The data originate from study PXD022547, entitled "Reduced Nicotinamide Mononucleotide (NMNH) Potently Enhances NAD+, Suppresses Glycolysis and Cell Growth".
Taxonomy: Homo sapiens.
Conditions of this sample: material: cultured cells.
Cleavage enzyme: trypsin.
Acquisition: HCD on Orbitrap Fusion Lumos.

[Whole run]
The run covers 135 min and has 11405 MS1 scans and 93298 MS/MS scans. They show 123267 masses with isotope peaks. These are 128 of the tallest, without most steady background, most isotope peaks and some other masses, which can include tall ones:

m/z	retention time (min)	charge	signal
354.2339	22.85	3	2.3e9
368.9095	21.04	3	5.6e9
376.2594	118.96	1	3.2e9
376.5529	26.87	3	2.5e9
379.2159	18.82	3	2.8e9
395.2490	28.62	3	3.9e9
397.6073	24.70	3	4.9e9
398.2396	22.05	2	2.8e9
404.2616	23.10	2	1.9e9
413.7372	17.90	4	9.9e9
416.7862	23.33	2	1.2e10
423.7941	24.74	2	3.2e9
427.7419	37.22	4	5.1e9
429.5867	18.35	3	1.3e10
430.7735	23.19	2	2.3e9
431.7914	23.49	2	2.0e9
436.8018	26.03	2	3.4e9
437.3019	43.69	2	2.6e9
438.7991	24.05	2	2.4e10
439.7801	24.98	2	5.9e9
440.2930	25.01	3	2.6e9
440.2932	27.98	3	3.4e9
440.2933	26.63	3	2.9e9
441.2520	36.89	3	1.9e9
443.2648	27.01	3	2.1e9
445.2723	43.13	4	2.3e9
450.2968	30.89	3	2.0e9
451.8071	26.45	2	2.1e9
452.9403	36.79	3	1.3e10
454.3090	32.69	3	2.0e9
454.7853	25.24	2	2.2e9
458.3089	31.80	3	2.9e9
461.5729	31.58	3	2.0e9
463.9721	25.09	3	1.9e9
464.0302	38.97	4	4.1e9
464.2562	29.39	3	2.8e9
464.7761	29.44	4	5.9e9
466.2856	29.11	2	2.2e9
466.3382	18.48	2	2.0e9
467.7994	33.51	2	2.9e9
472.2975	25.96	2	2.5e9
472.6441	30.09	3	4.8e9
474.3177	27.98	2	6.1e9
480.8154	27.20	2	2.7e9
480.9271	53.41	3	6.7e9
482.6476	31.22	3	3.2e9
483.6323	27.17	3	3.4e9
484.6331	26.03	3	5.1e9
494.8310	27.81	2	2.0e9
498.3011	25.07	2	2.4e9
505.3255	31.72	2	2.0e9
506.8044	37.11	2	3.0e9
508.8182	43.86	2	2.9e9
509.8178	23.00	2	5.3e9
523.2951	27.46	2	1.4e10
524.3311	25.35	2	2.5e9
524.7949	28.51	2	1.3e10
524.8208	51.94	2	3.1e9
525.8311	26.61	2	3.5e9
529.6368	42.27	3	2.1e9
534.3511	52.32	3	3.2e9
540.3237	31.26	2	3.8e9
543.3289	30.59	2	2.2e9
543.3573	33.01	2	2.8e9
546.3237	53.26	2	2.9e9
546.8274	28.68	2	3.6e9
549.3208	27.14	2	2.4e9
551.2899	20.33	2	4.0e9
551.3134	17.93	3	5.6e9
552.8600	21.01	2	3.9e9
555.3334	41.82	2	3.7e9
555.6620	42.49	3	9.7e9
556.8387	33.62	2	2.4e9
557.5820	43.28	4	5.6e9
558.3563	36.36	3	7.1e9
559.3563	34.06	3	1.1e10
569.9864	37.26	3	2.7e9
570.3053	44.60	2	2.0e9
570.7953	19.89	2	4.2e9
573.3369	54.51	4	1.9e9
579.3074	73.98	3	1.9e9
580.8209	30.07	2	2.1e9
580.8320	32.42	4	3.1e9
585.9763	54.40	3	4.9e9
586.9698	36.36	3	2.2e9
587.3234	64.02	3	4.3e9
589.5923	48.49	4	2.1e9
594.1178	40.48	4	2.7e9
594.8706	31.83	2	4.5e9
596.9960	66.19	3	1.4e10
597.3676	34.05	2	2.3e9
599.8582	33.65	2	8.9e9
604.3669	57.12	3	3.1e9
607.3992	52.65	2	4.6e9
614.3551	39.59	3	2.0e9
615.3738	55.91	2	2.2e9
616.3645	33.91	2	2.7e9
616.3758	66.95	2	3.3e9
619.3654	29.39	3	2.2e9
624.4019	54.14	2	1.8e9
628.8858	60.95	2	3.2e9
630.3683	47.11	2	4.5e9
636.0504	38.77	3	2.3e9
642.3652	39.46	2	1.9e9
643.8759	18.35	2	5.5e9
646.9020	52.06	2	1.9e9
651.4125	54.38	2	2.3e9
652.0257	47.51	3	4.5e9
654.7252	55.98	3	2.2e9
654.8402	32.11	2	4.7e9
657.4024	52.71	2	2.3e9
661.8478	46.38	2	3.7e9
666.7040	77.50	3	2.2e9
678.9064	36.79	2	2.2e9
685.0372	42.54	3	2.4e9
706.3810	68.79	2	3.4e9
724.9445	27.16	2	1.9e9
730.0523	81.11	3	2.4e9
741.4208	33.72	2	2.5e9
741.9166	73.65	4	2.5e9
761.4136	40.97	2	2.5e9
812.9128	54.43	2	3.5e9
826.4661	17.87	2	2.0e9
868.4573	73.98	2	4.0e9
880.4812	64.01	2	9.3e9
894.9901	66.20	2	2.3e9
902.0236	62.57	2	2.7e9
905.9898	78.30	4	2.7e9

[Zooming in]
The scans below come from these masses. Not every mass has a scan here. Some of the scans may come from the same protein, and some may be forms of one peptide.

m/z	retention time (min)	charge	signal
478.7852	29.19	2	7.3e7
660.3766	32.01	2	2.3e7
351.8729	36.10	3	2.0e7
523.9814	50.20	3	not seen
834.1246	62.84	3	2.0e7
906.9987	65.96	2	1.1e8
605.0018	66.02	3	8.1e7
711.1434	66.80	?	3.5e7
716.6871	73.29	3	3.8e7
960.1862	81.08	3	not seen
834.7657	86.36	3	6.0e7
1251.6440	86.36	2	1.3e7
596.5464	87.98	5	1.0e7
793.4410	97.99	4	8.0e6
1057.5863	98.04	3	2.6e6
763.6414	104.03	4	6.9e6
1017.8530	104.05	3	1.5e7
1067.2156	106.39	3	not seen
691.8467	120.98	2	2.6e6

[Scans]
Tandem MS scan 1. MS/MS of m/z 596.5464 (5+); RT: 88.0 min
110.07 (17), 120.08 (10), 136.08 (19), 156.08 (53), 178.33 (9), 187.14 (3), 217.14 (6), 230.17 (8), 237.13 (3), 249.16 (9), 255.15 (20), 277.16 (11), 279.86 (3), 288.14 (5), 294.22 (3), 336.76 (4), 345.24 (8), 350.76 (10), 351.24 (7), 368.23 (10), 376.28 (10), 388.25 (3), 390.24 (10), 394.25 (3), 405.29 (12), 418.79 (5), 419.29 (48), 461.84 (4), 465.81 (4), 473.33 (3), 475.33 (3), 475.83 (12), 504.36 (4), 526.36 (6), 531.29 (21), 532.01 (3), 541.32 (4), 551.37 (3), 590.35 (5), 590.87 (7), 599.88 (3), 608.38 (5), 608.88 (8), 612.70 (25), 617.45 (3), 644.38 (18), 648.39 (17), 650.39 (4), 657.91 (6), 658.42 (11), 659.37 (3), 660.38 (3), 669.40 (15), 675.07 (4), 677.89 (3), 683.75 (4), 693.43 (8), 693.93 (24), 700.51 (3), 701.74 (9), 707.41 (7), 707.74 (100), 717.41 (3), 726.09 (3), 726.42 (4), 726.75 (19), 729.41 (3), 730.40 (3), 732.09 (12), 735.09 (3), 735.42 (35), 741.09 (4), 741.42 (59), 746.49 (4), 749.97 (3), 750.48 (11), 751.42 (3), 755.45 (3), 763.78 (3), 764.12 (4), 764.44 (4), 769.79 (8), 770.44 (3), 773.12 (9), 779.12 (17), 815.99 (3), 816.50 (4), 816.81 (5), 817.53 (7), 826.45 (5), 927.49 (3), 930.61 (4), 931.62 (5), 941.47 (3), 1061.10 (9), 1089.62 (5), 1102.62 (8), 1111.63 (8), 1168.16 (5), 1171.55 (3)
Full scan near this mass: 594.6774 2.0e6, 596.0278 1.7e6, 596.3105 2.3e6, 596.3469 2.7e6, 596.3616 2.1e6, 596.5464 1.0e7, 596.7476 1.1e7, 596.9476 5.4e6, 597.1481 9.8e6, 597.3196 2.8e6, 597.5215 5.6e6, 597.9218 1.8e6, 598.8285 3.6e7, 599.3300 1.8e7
Proposed sequence: [+229.1629]-K[+229.1629]IHLTEN[+0.9840]GIRVDIGDTIIYLVH - very high
Protein: Leucine--tRNA ligase, cytoplasmic (LARS1, Q9P2J5)
Annotated peaks:
110.07,imm. H
136.08,imm. Y
156.08,y1
230.17,tag ion
237.13,y2-H2O
249.16,int. IY-CO
255.15,y2
277.16,int. IY
279.86,b3+++
294.22,b1++
350.76,b2++
351.24,b5+++
368.23,y3
390.24,int. IIY
394.25,b6+++
419.29,b3++
475.83,b4++
526.36,b5++
531.29,y4
612.70,b12+++
644.38,y5
648.39,b7++
650.39,b13+++
669.40,b14+++
700.51,b2
707.74,b15+++
741.42,b16+++
779.12,b17+++
816.81,b18+++
1061.10,b15++
1102.62,b16-H2O++
1111.63,b16++
1168.16,b17++

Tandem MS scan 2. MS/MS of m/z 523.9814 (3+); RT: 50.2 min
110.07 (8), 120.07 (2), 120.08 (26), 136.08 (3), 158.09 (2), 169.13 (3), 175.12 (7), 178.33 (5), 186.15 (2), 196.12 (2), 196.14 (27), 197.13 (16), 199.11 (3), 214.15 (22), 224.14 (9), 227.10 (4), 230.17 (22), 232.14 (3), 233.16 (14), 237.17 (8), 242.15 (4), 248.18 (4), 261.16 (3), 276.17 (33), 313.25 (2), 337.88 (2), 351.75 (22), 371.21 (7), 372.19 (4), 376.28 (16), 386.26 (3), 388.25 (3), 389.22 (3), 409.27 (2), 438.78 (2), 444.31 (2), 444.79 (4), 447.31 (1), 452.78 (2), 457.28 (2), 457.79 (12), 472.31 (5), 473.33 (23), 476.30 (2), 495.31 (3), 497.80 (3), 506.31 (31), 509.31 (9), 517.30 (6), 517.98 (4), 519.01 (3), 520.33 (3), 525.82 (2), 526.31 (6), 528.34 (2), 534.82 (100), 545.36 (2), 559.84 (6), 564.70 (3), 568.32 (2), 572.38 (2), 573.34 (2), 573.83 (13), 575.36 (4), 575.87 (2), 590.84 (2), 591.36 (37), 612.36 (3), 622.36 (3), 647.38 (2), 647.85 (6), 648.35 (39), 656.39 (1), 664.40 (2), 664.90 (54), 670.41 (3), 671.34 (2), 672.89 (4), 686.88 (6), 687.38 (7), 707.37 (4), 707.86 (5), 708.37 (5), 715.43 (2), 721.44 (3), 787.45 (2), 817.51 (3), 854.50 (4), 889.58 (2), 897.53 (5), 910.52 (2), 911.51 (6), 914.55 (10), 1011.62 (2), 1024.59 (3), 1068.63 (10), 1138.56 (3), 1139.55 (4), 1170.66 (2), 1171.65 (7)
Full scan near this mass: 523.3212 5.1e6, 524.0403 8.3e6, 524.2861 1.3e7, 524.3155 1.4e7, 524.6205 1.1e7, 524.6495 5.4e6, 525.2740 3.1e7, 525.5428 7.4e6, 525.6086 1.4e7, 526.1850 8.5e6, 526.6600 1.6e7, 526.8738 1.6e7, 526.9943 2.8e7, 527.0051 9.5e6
Proposed sequence: QIFIGPPDIK[+229.1629]GR - very high
Protein: Mitochondrial inner membrane m-AAA protease component AFG3L2 (AFG3L2, Q9Y4W6)
Annotated peaks:
120.08,imm. F
158.09,y1-NH3
175.12,y1
214.15,a2
224.14,b2-H2O
230.17,tag ion
232.14,y2
233.16,int. IF-CO
242.15,b2
261.16,int. IF
351.75,y4++
371.21,b3-H2O
372.19,b3-NH3
389.22,b3
457.79,y6++
497.80,y7-NH3++
506.31,y7++
517.98,precursor-H2O+++
525.82,y8-H2O++
526.31,y8-NH3++
534.82,y8++
572.38,y3-NH3
591.36,y9++
664.90,y10++
721.44,y11++
817.51,y5
897.53,y6-NH3
914.55,y6
1011.62,y7
1068.63,y8

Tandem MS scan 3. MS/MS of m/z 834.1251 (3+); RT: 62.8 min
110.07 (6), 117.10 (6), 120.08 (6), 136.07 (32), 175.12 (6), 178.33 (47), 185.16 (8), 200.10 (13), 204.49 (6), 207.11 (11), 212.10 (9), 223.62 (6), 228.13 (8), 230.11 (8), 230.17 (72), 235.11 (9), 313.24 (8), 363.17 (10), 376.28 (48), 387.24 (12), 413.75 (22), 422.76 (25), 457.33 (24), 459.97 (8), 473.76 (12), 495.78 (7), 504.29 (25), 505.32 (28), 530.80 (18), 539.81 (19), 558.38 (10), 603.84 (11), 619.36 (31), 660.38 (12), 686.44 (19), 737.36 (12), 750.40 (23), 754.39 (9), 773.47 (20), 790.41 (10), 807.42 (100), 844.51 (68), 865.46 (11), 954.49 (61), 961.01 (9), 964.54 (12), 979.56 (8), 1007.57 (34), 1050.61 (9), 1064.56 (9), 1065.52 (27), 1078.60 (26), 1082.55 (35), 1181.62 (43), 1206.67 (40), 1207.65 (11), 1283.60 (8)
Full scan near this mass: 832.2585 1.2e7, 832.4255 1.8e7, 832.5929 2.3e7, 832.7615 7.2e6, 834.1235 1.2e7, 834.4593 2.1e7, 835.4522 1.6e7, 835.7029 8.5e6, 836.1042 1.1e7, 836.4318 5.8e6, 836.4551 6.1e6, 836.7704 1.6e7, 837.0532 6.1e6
Proposed sequence: K[+229.1629]VTQSAYAQIVQFGMNEK[+229.1629] - very high
Protein: Mitochondrial inner membrane m-AAA protease component AFG3L2 (AFG3L2, Q9Y4W6)
Annotated peaks:
120.08,imm. F
136.07,imm. Y
200.10,int. AQ
207.11,int. AY-CO
212.10,int. TQ-H2O
228.13,int. VQ
230.11,int. TQ
230.17,tag ion
235.11,int. AY
363.17,int. YAQ
376.28,y1
387.24,b5++
413.75,b6-H2O++
422.76,b6++
457.33,b2
495.78,b7-NH3++
504.29,b7++
505.32,y2
530.80,b8-H2O++
539.81,b8++
558.38,b3
603.84,b9++
619.36,y3
660.38,b10++
686.44,b4
750.40,y4
773.47,b5
807.42,y5
844.51,b6
954.49,y6
1007.57,b7
1050.61,a8
1065.52,y7-NH3
1078.60,b8
1082.55,y7
1181.62,y8
1206.67,b9

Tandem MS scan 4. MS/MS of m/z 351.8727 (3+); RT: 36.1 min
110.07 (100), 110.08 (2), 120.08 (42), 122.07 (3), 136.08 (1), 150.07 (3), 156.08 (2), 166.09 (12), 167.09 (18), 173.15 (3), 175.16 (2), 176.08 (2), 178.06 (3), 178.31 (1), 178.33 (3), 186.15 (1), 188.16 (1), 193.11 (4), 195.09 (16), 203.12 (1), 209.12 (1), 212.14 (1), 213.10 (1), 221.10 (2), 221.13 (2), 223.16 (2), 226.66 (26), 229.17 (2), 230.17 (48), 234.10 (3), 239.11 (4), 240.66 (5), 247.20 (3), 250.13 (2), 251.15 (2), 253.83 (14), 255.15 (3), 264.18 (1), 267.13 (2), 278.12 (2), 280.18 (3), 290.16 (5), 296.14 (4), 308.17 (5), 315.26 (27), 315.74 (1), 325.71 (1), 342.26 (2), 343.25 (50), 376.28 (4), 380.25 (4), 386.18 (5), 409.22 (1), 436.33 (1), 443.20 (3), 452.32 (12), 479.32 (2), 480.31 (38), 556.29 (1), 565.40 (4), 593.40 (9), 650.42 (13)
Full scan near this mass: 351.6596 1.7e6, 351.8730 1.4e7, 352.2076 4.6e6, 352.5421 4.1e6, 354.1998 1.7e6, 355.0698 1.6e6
Proposed sequence: [+229.1629]-LHLGHTF - very high
Protein: Leucine--tRNA ligase, cytoplasmic (LARS1, Q9P2J5)
Annotated peaks:
110.07,imm. H
120.08,imm. F
166.09,y1
167.09,int. GH-CO
195.09,int. GH
221.10,int. HT-H2O
223.16,int. HL-CO
230.17,tag ion
239.11,int. HT
240.66,b2++
251.15,int. HL
267.13,y2
278.12,int. GHT-H2O
296.14,int. GHT
308.17,int. HLG
315.26,a1
325.71,b4++
343.25,b1
386.18,y3-H2O
409.22,int. LGHT
443.20,y4-H2O
452.32,a2
480.31,b2
556.29,y5-H2O
565.40,a3
593.40,b3
650.42,b4

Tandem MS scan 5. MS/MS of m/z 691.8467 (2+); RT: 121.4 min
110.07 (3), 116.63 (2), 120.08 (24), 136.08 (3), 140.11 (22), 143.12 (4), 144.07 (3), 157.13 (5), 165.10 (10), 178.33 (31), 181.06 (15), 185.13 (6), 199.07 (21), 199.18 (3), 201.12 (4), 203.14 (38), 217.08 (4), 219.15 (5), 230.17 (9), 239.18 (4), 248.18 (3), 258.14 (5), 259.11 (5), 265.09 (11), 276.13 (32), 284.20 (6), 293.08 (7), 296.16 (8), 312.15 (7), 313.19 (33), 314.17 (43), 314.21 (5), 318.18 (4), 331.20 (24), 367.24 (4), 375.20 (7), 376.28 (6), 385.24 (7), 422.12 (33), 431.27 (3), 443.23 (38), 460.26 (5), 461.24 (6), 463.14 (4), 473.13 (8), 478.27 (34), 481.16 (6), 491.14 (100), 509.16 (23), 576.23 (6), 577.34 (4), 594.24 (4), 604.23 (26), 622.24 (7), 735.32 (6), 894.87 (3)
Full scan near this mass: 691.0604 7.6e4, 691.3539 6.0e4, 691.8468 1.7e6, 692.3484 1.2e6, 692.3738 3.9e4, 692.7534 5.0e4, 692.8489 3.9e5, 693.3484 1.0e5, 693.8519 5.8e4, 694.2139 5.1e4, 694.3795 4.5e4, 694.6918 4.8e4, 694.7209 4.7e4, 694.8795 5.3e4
Proposed sequence: none found

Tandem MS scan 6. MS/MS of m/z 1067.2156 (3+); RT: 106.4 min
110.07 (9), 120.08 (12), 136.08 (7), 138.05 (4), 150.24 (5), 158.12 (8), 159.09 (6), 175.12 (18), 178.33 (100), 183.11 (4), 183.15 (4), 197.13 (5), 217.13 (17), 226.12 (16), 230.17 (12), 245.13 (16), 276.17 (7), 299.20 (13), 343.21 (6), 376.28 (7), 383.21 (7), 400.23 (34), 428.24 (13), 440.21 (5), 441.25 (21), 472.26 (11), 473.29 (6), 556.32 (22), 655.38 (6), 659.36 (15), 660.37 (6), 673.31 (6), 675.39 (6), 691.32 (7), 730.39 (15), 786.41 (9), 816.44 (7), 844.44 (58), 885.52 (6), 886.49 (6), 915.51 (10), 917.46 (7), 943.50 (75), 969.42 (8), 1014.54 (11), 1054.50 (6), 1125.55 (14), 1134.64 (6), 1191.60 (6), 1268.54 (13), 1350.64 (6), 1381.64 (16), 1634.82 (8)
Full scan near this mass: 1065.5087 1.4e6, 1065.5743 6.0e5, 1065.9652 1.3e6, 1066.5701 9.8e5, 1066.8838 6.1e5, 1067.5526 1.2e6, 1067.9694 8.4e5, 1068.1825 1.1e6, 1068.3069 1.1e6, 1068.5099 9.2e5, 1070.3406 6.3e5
Proposed sequence: [+229.1629]-ATAGEANVPFITVSGSEFLEM[+15.9949]FVGVGPAR as its M+1 isotope - high
Protein: Mitochondrial inner membrane m-AAA protease component AFG3L2 (AFG3L2, Q9Y4W6)
Annotated peaks:
120.08,imm. F
175.12,y1
226.12,int. GPA
230.17,tag ion
343.21,y3
383.21,y4-NH3
400.23,y4
473.29,b3
556.32,y6
655.38,y7
659.36,b5
730.39,b6
816.44,a7
844.44,b7
915.51,a8
943.50,b8
1014.54,y10-CH4SO
1191.60,y11
1634.82,y16-CH4SO

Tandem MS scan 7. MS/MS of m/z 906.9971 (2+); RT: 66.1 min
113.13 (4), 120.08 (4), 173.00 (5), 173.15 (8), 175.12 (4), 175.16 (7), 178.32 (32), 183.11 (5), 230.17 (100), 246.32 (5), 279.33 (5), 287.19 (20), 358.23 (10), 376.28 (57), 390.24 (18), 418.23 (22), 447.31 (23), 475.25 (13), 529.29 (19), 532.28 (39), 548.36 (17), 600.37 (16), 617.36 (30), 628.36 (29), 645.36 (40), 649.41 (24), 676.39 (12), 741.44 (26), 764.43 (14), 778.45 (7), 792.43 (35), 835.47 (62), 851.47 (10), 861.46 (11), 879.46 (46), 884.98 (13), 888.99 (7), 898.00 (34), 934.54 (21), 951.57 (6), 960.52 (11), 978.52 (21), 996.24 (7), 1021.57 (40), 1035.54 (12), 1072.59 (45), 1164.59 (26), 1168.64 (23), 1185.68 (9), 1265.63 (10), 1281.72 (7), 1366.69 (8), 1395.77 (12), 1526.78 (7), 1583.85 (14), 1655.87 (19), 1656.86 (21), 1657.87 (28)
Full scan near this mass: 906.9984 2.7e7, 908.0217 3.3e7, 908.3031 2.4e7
Proposed sequence: [+229.1629]-GMGGLFSVGETTAK[+229.1629] - very high
Protein: Mitochondrial inner membrane m-AAA protease component AFG3L2 (AFG3L2, Q9Y4W6)
Annotated peaks:
120.08,imm. F
230.17,tag ion
287.19,b1
376.28,y1
390.24,a2
418.23,b2
447.31,y2
475.25,b3
532.28,b4
548.36,y3
617.36,a5
645.36,b5
649.41,y4
764.43,a6
778.45,y5
792.43,b6
835.47,y6
851.47,a7
879.46,b7
898.00,precursor-H2O++
934.54,y7
960.52,b8-H2O
978.52,b8
1021.57,y8
1035.54,b9
1164.59,b10
1168.64,y9
1265.63,b11
1281.72,y10
1366.69,b12
1395.77,y12

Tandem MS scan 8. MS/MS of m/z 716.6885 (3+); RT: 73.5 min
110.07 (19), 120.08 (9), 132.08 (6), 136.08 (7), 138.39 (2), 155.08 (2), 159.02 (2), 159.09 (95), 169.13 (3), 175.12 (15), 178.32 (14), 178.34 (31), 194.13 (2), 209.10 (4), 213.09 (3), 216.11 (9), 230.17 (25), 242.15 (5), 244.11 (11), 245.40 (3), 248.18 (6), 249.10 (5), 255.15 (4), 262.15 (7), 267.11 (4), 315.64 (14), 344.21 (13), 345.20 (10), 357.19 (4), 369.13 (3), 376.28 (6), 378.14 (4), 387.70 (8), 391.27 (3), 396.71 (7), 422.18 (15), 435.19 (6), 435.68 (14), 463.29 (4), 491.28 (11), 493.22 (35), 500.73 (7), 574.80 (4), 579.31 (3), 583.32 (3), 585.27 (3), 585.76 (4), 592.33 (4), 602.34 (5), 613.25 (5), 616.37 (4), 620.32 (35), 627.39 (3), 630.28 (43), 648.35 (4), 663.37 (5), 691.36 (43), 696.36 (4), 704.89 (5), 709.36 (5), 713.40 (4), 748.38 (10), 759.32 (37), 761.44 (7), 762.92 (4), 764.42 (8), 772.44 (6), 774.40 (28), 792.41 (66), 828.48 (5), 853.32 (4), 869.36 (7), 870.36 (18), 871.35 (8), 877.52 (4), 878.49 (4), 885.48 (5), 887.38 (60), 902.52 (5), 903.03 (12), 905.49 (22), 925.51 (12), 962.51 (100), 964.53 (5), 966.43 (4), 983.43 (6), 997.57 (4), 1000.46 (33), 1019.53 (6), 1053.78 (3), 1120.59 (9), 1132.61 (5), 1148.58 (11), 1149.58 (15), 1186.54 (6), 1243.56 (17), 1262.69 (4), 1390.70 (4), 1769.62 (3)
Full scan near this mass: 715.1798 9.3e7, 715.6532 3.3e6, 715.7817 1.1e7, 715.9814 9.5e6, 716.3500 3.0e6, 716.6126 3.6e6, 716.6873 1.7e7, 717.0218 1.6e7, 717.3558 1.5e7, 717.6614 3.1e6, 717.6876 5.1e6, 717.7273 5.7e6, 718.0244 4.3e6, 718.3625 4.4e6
Proposed sequence: [+229.1629]-NFEATLGWLQEHAC[+57.0215]SR - very high
Protein: Leucine--tRNA ligase, cytoplasmic (LARS1, Q9P2J5)
Annotated peaks:
110.07,imm. H
120.08,imm. F
159.09,imm. W
175.12,y1
209.10,int. HA
216.11,int. GW-CO
230.17,tag ion
242.15,int. LQ
244.11,int. GW
249.10,int. EH-H2O
262.15,y2
267.11,int. EH
315.64,y5++
344.21,b1
357.19,int. LGW
422.18,y3
435.19,y7-H2O++
435.68,y7-NH3++
463.29,a2
491.28,b2
493.22,y4
500.73,y8++
592.33,a3
613.25,y5-NH3
620.32,b3
630.28,y5
663.37,a4
691.36,b4
759.32,y6
764.42,a5
774.40,b5-H2O
792.41,b5
869.36,y7-H2O
870.36,y7-NH3
887.38,y7
905.49,b6
962.51,b7
983.43,y8-NH3
1000.46,y8
1120.59,a8
1148.58,b8
1149.58,b8 13C
1186.54,y9
1243.56,y10

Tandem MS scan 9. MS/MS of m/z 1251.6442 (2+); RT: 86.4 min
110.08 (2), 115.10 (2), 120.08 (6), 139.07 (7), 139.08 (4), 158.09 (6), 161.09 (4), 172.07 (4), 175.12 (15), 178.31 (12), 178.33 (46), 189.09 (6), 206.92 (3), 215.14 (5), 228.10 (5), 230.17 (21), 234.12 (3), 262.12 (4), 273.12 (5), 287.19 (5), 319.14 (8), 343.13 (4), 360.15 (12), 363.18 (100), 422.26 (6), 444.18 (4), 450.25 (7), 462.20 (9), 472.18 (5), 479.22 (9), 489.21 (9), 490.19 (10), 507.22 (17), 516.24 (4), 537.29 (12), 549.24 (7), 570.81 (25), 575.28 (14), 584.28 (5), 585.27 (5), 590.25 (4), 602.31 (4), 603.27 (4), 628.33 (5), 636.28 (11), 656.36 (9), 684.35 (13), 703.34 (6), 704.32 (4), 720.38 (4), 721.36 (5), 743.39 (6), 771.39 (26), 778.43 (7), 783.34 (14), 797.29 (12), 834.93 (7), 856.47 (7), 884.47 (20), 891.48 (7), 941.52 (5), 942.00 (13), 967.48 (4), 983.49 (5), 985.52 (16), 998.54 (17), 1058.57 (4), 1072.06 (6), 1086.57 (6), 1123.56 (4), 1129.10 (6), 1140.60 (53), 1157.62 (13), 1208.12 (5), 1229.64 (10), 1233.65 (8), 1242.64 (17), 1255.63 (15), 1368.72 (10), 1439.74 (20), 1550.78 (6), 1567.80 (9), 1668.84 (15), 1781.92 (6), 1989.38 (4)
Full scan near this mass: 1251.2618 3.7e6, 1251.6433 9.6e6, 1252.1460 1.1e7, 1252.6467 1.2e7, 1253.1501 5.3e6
Proposed sequence: STGNFLTLTQAIDK[+229.1629]FSADGMR - very high
Protein: Leucine--tRNA ligase, cytoplasmic (LARS1, Q9P2J5)
Annotated peaks:
120.08,imm. F
158.09,y1-NH3
161.09,a2
172.07,int. GN
175.12,y1
189.09,b2
215.14,int. LT
228.10,b3-H2O
230.17,tag ion
234.12,int. NF-CO
262.12,int. NF
273.12,int. TGN
319.14,int. GNF
343.13,b4-NH3
360.15,b4
363.18,y3
479.22,a5
489.21,b5-H2O
490.19,b5-NH3
507.22,b5
549.24,y5
603.27,b6-NH3
636.28,y6
703.34,b7-H2O
704.32,b7-NH3
720.38,y11++
721.36,b7
783.34,y7
834.93,y13++
891.48,y14++
942.00,y15++
998.54,y16++
1072.06,y17++
1123.56,y8-NH3
1129.10,y18++
1140.60,y8
1157.62,y19++
1208.12,y20++
1229.64,b12-H2O
1242.64,precursor-H2O++
1255.63,y9
1368.72,y10
1439.74,y11
1550.78,y12-NH3
1567.80,y12
1668.84,y13
1781.92,y14

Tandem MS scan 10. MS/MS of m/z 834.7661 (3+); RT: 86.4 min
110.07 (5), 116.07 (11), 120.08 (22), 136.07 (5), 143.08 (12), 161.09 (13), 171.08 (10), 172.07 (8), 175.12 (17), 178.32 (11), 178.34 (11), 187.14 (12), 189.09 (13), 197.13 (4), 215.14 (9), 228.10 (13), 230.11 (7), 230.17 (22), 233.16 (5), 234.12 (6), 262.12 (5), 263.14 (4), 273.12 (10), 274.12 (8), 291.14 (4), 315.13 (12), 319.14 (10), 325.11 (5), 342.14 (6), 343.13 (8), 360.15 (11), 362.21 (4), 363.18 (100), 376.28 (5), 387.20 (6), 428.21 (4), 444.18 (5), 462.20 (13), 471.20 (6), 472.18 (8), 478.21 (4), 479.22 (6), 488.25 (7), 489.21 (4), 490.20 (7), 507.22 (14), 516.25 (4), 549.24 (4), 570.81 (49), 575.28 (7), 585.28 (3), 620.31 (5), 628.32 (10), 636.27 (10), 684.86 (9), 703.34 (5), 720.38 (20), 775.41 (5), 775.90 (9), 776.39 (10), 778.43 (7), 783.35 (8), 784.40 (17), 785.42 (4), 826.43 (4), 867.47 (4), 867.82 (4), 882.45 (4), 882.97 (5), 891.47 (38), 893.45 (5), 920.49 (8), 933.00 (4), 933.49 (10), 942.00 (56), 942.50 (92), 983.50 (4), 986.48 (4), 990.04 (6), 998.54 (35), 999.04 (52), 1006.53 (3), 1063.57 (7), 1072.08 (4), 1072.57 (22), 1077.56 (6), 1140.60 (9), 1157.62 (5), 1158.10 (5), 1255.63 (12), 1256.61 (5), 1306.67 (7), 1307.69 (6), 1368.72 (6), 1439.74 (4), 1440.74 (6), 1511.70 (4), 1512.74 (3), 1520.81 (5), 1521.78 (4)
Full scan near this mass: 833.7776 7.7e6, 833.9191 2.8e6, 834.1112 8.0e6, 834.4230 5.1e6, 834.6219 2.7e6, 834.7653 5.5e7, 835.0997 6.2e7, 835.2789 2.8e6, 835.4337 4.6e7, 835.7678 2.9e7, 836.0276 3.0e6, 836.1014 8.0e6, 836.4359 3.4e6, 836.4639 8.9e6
The same neutral mass as scan 9, in a different charge state and at about the same time. Shared peaks include scan 9's y10, y11, y11++, y14++, y15++, y16++, y17++ and y19++.
Proposed sequence: STGNFLTLTQAIDK[+229.1629]FSADGMR - very high
Protein: Leucine--tRNA ligase, cytoplasmic (LARS1, Q9P2J5)
Annotated peaks:
120.08,imm. F
161.09,a2
171.08,b2-H2O
172.07,int. GN
175.12,y1
187.14,int. LT-CO
189.09,b2
197.13,int. LT-H2O
215.14,int. LT
228.10,b3-H2O
230.11,int. TQ
230.17,tag ion
234.12,int. NF-CO
262.12,int. NF
273.12,int. TGN
319.14,int. GNF
342.14,b4-H2O
343.13,b4-NH3
360.15,b4
362.21,int. FLT
363.18,y3
428.21,int. QAID
478.21,y4
489.21,b5-H2O
490.20,b5-NH3
507.22,b5
549.24,y5
570.81,y8++
620.31,b6
628.32,y9++
636.27,y6
684.86,y10++
703.34,b7-H2O
720.38,y11++
775.41,y12-H2O++
775.90,y12-NH3++
783.35,y7
784.40,y12++
826.43,y13-NH3++
882.97,y14-NH3++
891.47,y14++
933.00,y15-H2O++
933.49,y15-NH3++
942.00,y15++
942.50,y15++ 13C
990.04,y16-NH3++
998.54,y16++
999.04,y16++ 13C
1063.57,y17-NH3++
1072.08,y17++
1140.60,y8
1157.62,y19++
1255.63,y9
1368.72,y10
1439.74,y11
1440.74,y11 13C

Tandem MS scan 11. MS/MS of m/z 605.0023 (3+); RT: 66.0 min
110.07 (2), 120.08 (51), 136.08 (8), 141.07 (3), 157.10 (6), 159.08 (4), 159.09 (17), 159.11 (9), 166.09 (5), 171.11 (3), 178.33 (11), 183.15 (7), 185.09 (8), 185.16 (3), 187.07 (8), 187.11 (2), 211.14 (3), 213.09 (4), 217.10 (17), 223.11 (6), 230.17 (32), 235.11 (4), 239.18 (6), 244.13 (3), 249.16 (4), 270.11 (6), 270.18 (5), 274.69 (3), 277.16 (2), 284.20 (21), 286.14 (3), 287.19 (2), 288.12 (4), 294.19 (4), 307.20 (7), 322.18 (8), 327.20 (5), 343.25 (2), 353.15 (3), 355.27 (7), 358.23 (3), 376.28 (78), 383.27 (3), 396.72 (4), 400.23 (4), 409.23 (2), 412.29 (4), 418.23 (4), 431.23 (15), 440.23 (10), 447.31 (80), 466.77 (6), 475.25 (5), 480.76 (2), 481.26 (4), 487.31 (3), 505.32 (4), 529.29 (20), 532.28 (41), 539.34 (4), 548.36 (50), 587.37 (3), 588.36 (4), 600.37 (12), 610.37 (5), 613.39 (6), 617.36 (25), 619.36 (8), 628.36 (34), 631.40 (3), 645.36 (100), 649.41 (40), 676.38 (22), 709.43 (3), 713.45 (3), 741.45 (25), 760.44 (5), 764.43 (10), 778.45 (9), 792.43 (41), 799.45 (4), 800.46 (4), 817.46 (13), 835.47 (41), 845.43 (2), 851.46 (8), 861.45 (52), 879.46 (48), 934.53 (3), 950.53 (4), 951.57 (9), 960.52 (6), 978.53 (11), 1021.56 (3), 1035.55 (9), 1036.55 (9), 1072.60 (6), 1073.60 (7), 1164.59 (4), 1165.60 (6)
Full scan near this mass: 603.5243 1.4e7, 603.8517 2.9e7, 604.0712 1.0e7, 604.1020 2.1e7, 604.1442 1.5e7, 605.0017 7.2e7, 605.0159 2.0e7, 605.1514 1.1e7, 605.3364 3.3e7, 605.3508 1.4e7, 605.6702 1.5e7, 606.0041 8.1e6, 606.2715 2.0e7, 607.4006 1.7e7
Same neutral mass as scan 7, at another charge and at about the same time. The peaks in common include that scan's y1, y2, y3, y4, y5, y6, y7 and y8.
Proposed sequence: [+229.1629]-GMGGLFSVGETTAK[+229.1629] - very high
Protein: Mitochondrial inner membrane m-AAA protease component AFG3L2 (AFG3L2, Q9Y4W6)
Annotated peaks:
120.08,imm. F
157.10,int. VG
159.08,int. GE-CO
159.11,int. SV-CO
171.11,int. GL
187.07,int. GE
187.11,int. SV
217.10,int. FS-H2O
230.17,tag ion
235.11,int. FS
244.13,int. SVG
270.11,int. GET-H2O
274.69,y3++
286.14,int. VGE
287.19,b1
288.12,int. GET
376.28,y1
409.23,y6-H2O++
418.23,b2
447.31,y2
475.25,b3
532.28,b4
548.36,y3
617.36,a5
631.40,y4-H2O
645.36,b5
649.41,y4
760.44,y5-H2O
764.43,a6
778.45,y5
792.43,b6
817.46,y6-H2O
835.47,y6
851.46,a7
861.45,b7-H2O
879.46,b7
934.53,y7
950.53,a8
960.52,b8-H2O
978.53,b8
1021.56,y8
1035.55,b9
1036.55,b9 13C
1164.59,b10
1165.60,b10 13C

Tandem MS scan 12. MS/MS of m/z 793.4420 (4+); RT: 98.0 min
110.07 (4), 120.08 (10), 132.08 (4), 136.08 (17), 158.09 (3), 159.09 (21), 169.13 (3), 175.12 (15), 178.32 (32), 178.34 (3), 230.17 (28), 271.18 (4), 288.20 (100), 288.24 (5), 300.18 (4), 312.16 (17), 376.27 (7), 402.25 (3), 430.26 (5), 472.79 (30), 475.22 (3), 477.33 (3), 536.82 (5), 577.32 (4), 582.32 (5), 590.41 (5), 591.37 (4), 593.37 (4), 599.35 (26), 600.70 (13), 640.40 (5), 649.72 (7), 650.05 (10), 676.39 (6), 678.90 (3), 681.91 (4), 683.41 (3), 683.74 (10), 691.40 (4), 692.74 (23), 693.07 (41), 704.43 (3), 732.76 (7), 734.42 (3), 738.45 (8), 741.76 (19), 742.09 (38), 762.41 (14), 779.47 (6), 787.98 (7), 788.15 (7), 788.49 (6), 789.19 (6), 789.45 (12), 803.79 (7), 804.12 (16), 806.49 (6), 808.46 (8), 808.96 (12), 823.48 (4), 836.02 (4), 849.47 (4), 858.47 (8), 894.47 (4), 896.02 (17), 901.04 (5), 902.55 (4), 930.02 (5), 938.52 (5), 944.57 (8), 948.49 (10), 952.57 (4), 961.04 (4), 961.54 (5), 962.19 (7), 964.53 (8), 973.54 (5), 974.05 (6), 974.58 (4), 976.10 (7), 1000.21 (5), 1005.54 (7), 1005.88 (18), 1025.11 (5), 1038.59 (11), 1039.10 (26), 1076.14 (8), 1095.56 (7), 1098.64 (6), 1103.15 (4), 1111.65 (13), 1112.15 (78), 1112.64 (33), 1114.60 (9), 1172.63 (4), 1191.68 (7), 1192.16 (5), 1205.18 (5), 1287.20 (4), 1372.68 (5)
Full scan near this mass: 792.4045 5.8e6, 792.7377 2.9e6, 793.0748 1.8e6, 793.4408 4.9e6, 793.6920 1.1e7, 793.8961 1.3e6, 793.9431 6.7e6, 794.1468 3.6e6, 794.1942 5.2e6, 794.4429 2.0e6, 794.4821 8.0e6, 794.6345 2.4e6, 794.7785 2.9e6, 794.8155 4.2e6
Proposed sequence: [+229.1629]-EK[+229.1629]LDQLK[+229.1629]QEFEFWYPVDLR - very high
Protein: Leucine--tRNA ligase, cytoplasmic (LARS1, Q9P2J5)
Annotated peaks:
120.08,imm. F
136.08,imm. Y
158.09,y1-NH3
159.09,imm. W
175.12,y1
230.17,tag ion
271.18,y2-NH3
288.20,y2
300.18,y5++
312.16,int. PVD
472.79,b4++
475.22,int. YPVD
536.82,b5++
582.32,y5-NH3
593.37,b6++
599.35,y5
600.70,b9+++
649.72,b10+++
692.74,b11+++
693.07,b11+++ 13C
741.76,b12+++
742.09,b12+++ 13C
762.41,y6
789.19,precursor-NH3++++
803.79,b13+++
804.12,b13+++ 13C
836.02,b8++
944.57,b4
948.49,y7
1038.59,b11++
1039.10,b11++ 13C
1095.56,y8
1205.18,b13++

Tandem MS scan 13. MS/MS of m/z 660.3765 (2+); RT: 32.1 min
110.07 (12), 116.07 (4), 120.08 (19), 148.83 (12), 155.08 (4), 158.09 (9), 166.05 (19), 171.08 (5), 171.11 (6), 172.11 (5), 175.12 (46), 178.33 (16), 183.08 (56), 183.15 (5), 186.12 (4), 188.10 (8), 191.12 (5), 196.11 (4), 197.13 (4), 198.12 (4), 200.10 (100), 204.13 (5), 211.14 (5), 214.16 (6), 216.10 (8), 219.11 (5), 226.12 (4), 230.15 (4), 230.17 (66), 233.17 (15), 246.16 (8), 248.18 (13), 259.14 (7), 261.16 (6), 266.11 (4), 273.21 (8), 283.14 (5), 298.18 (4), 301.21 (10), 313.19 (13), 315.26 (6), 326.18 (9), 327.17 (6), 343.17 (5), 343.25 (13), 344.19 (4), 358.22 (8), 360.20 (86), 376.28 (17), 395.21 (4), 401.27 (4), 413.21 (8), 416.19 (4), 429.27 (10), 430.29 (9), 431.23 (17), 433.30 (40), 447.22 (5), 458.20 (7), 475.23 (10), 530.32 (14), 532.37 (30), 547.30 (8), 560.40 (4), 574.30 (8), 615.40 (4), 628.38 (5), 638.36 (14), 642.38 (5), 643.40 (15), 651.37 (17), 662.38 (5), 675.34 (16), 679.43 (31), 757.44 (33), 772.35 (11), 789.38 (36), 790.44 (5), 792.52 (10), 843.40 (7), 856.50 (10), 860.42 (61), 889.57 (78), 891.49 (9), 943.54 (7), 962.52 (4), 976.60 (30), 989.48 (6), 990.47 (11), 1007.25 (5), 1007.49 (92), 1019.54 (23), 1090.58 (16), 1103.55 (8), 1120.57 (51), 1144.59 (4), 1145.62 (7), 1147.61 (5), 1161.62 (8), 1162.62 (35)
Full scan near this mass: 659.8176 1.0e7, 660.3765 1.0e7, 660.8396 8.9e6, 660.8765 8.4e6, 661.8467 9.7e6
Proposed sequence: [+229.1629]-AGATLNVSTTR - very high
Protein: Ankyrin repeat domain-containing protein 10 (ANKRD10, Q9NXR5)
Annotated peaks:
158.09,y1-NH3
175.12,y1
230.17,tag ion
259.14,y2-NH3
273.21,a1
301.21,b1
401.27,a3
429.27,b3
447.22,y4-NH3
530.32,b4
615.40,a5
643.40,b5
651.37,precursor-H2O++
757.44,b6
790.44,y7
856.50,b7
891.49,y8
943.54,b8
962.52,y9
1019.54,y10
1145.62,b10

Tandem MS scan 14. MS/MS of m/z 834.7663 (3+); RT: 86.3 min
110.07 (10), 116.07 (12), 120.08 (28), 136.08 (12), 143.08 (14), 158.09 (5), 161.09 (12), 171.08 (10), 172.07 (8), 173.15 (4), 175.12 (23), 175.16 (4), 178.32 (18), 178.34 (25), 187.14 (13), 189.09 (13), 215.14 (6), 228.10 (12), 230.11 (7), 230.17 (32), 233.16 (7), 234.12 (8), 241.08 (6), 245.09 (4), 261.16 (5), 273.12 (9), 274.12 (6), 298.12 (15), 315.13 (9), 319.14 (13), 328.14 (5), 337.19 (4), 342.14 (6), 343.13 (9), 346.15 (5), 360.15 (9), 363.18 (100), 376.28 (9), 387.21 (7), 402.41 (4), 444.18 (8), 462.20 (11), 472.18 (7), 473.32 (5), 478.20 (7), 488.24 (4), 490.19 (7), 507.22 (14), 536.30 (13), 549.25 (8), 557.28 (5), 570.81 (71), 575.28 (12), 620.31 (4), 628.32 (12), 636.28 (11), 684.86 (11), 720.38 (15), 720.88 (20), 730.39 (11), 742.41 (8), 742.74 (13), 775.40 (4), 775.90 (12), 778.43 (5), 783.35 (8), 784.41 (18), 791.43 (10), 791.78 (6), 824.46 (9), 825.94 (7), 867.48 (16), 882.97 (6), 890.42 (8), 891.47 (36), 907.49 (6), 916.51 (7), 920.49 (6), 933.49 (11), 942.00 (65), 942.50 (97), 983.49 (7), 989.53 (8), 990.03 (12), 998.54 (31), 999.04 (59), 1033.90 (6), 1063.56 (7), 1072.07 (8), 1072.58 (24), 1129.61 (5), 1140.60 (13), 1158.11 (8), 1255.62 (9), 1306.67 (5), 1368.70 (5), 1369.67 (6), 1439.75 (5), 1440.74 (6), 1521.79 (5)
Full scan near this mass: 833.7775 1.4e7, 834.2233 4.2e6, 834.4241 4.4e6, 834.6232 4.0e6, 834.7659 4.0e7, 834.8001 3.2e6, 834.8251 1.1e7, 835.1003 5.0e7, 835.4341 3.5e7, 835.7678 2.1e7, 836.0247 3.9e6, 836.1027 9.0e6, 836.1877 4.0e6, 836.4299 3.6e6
Same precursor as scan 10 and at about the same time. Recurring here: that scan's y10++, y11, y11++, y12++, y14++, y15++, y16++ and y17++.
Proposed sequence: STGNFLTLTQAIDK[+229.1629]FSADGMR - very high
Protein: Leucine--tRNA ligase, cytoplasmic (LARS1, Q9P2J5)
Annotated peaks:
120.08,imm. F
158.09,y1-NH3
161.09,a2
171.08,b2-H2O
172.07,int. GN
175.12,y1
187.14,int. LT-CO
189.09,b2
215.14,int. LT
228.10,b3-H2O
230.11,int. TQ
230.17,tag ion
233.16,int. FL-CO
261.16,int. FL
273.12,int. TGN
319.14,int. GNF
342.14,b4-H2O
343.13,b4-NH3
346.15,y3-NH3
360.15,b4
363.18,y3
478.20,y4
490.19,b5-NH3
507.22,b5
549.25,y5
570.81,y8++
620.31,b6
628.32,y9++
636.28,y6
684.86,y10++
720.38,y11++
720.88,y11++ 13C
775.40,y12-H2O++
775.90,y12-NH3++
783.35,y7
784.41,y12++
825.94,y13-H2O++
882.97,y14-NH3++
891.47,y14++
933.49,y15-NH3++
942.00,y15++
942.50,y15++ 13C
989.53,y16-H2O++
990.03,y16-NH3++
998.54,y16++
999.04,y16++ 13C
1063.56,y17-NH3++
1072.07,y17++
1140.60,y8
1255.62,y9
1368.70,y10
1439.75,y11
1440.74,y11 13C

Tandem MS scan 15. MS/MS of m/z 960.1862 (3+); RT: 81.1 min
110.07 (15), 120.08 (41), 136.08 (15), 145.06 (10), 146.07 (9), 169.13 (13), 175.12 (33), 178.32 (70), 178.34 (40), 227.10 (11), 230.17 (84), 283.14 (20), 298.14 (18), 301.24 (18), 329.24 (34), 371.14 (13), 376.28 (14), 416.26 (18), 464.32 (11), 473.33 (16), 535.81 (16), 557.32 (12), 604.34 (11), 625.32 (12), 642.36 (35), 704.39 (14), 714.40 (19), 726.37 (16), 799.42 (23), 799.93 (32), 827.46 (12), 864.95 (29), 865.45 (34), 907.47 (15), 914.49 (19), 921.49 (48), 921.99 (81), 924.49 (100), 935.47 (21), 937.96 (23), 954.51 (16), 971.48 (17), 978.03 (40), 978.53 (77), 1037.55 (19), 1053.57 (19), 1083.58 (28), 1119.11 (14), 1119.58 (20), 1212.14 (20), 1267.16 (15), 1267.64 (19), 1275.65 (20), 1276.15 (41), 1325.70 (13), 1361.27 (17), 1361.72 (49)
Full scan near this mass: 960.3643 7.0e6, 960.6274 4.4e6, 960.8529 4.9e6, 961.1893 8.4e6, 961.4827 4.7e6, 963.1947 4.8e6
Proposed sequence: [+229.1629]-VQQELSRPGMLEMLLPGQPEAVAR - high
Protein: Glutathione synthetase (GSS, P48637)
Annotated peaks:
175.12,y1
230.17,tag ion
283.14,int. PGQ
298.14,int. PEA
301.24,a1
329.24,b1
416.26,y4
535.81,b7++
604.34,b9-NH3++
642.36,y6
714.40,b4
799.42,b12++
864.95,b13++
865.45,b13++ 13C
907.47,y9-NH3
921.49,b14++
921.99,b14++ 13C
924.49,y9
954.51,precursor-NH3+++
978.03,b15++
978.53,b15++ 13C
1037.55,y10
1053.57,b7-NH3
1119.11,b18++
1267.16,y23-NH3++
1275.65,y23++
1276.15,y23++ 13C

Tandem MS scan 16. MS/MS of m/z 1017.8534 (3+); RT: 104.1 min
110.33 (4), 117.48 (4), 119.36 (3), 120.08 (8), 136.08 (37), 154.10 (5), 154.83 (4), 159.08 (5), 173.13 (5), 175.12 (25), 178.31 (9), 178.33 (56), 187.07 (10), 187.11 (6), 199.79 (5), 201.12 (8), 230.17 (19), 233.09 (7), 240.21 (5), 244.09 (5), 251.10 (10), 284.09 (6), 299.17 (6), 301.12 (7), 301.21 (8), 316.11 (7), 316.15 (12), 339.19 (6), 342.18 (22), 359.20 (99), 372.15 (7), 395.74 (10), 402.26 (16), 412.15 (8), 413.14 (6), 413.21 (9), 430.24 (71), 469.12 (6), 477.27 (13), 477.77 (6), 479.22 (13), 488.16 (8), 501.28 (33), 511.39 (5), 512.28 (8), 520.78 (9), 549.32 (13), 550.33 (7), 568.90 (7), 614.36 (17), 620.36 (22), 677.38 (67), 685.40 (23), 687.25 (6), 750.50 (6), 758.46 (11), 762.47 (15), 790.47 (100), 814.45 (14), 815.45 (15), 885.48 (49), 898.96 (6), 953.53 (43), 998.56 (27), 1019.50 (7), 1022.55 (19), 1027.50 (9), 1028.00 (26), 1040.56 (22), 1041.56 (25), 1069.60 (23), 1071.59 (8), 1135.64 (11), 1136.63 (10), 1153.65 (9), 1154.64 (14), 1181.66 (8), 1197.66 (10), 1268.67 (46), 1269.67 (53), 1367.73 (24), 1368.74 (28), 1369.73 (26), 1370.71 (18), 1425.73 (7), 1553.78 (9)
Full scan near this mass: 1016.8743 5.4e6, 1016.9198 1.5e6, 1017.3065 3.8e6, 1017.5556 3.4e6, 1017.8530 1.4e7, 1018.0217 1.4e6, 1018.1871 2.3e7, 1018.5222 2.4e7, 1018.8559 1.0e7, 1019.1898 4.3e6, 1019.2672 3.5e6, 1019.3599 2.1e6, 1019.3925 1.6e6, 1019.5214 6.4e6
Proposed sequence: [+229.1629]-ATFAGLYSLDVGEEGDQAIAEALAAPSR - very high
Protein: Glutathione synthetase (GSS, P48637)
Annotated peaks:
120.08,imm. F
136.08,imm. Y
159.08,int. GE-CO
173.13,int. SL-CO
175.12,y1
187.07,int. GE
201.12,int. SL
230.17,tag ion
233.09,int. YS-H2O
244.09,int. DQ
251.10,int. YS
299.17,y6-NH3++
301.12,int. GDQ
301.21,b1
316.11,int. GEE
316.15,int. SLD
342.18,y3-NH3
359.20,y3
372.15,int. GDQA
402.26,b2
413.21,y4-NH3
430.24,y4
477.27,int. LYSL
479.22,int. YSLD
501.28,y5
549.32,b3
614.36,y6
620.36,b4
677.38,b5
685.40,y7
762.47,a6
790.47,b6
814.45,y8
815.45,y8 13C
885.48,y9
953.53,b7
998.56,y10
1022.55,b8-H2O
1040.56,b8
1041.56,b8 13C
1069.60,y11
1135.64,b9-H2O
1153.65,b9
1197.66,y12
1268.67,b10
1269.67,b10 13C
1367.73,b11
1368.74,b11 13C
1369.73,y14

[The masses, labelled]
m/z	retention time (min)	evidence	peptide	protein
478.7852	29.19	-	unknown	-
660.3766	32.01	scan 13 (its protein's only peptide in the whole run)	[+229.1629]-AGATLNVSTTR	ANKRD10 (rests on one peptide)
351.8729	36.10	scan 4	[+229.1629]-LHLGHTF	LARS1
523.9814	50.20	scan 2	QIFIGPPDIK[+229.1629]GR	AFG3L2
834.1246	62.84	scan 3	K[+229.1629]VTQSAYAQIVQFGMNEK[+229.1629]	AFG3L2
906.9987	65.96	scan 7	[+229.1629]-GMGGLFSVGETTAK[+229.1629]	AFG3L2
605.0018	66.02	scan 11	[+229.1629]-GMGGLFSVGETTAK[+229.1629]	AFG3L2
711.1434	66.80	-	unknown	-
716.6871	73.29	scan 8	[+229.1629]-NFEATLGWLQEHAC[+57.0215]SR	LARS1
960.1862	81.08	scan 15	[+229.1629]-VQQELSRPGMLEMLLPGQPEAVAR	GSS
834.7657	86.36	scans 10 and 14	STGNFLTLTQAIDK[+229.1629]FSADGMR	LARS1
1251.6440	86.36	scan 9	STGNFLTLTQAIDK[+229.1629]FSADGMR	LARS1
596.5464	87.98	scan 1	[+229.1629]-K[+229.1629]IHLTEN[+0.9840]GIRVDIGDTIIYLVH	LARS1
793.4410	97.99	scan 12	[+229.1629]-EK[+229.1629]LDQLK[+229.1629]QEFEFWYPVDLR	LARS1
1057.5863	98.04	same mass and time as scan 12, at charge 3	[+229.1629]-EK[+229.1629]LDQLK[+229.1629]QEFEFWYPVDLR	LARS1
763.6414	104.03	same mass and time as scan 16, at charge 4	[+229.1629]-ATFAGLYSLDVGEEGDQAIAEALAAPSR	GSS
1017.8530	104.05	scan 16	[+229.1629]-ATFAGLYSLDVGEEGDQAIAEALAAPSR	GSS
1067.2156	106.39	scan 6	[+229.1629]-ATAGEANVPFITVSGSEFLEM[+15.9949]FVGVGPAR as its M+1 isotope	AFG3L2
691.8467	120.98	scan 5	unknown	-

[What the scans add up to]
- Scans 1, 4, 8, 9, 10, 12 and 14: 5 peptides of Leucine--tRNA ligase, cytoplasmic (LARS1, Q9P2J5). These scans cover residues 59-65, 560-575, 653-671, 720-740 and 1155-1176 of its 1176 residues.
- Scans 2, 3, 6, 7 and 11: 4 peptides of Mitochondrial inner membrane m-AAA protease component AFG3L2 (AFG3L2, Q9Y4W6). These scans cover residues 284-297, 360-388, 472-483 and 652-669 of its 797 residues.
- Scans 15 and 16: 2 peptides of Glutathione synthetase (GSS, P48637). These scans cover residues 307-330 and 333-360 of its 474 residues.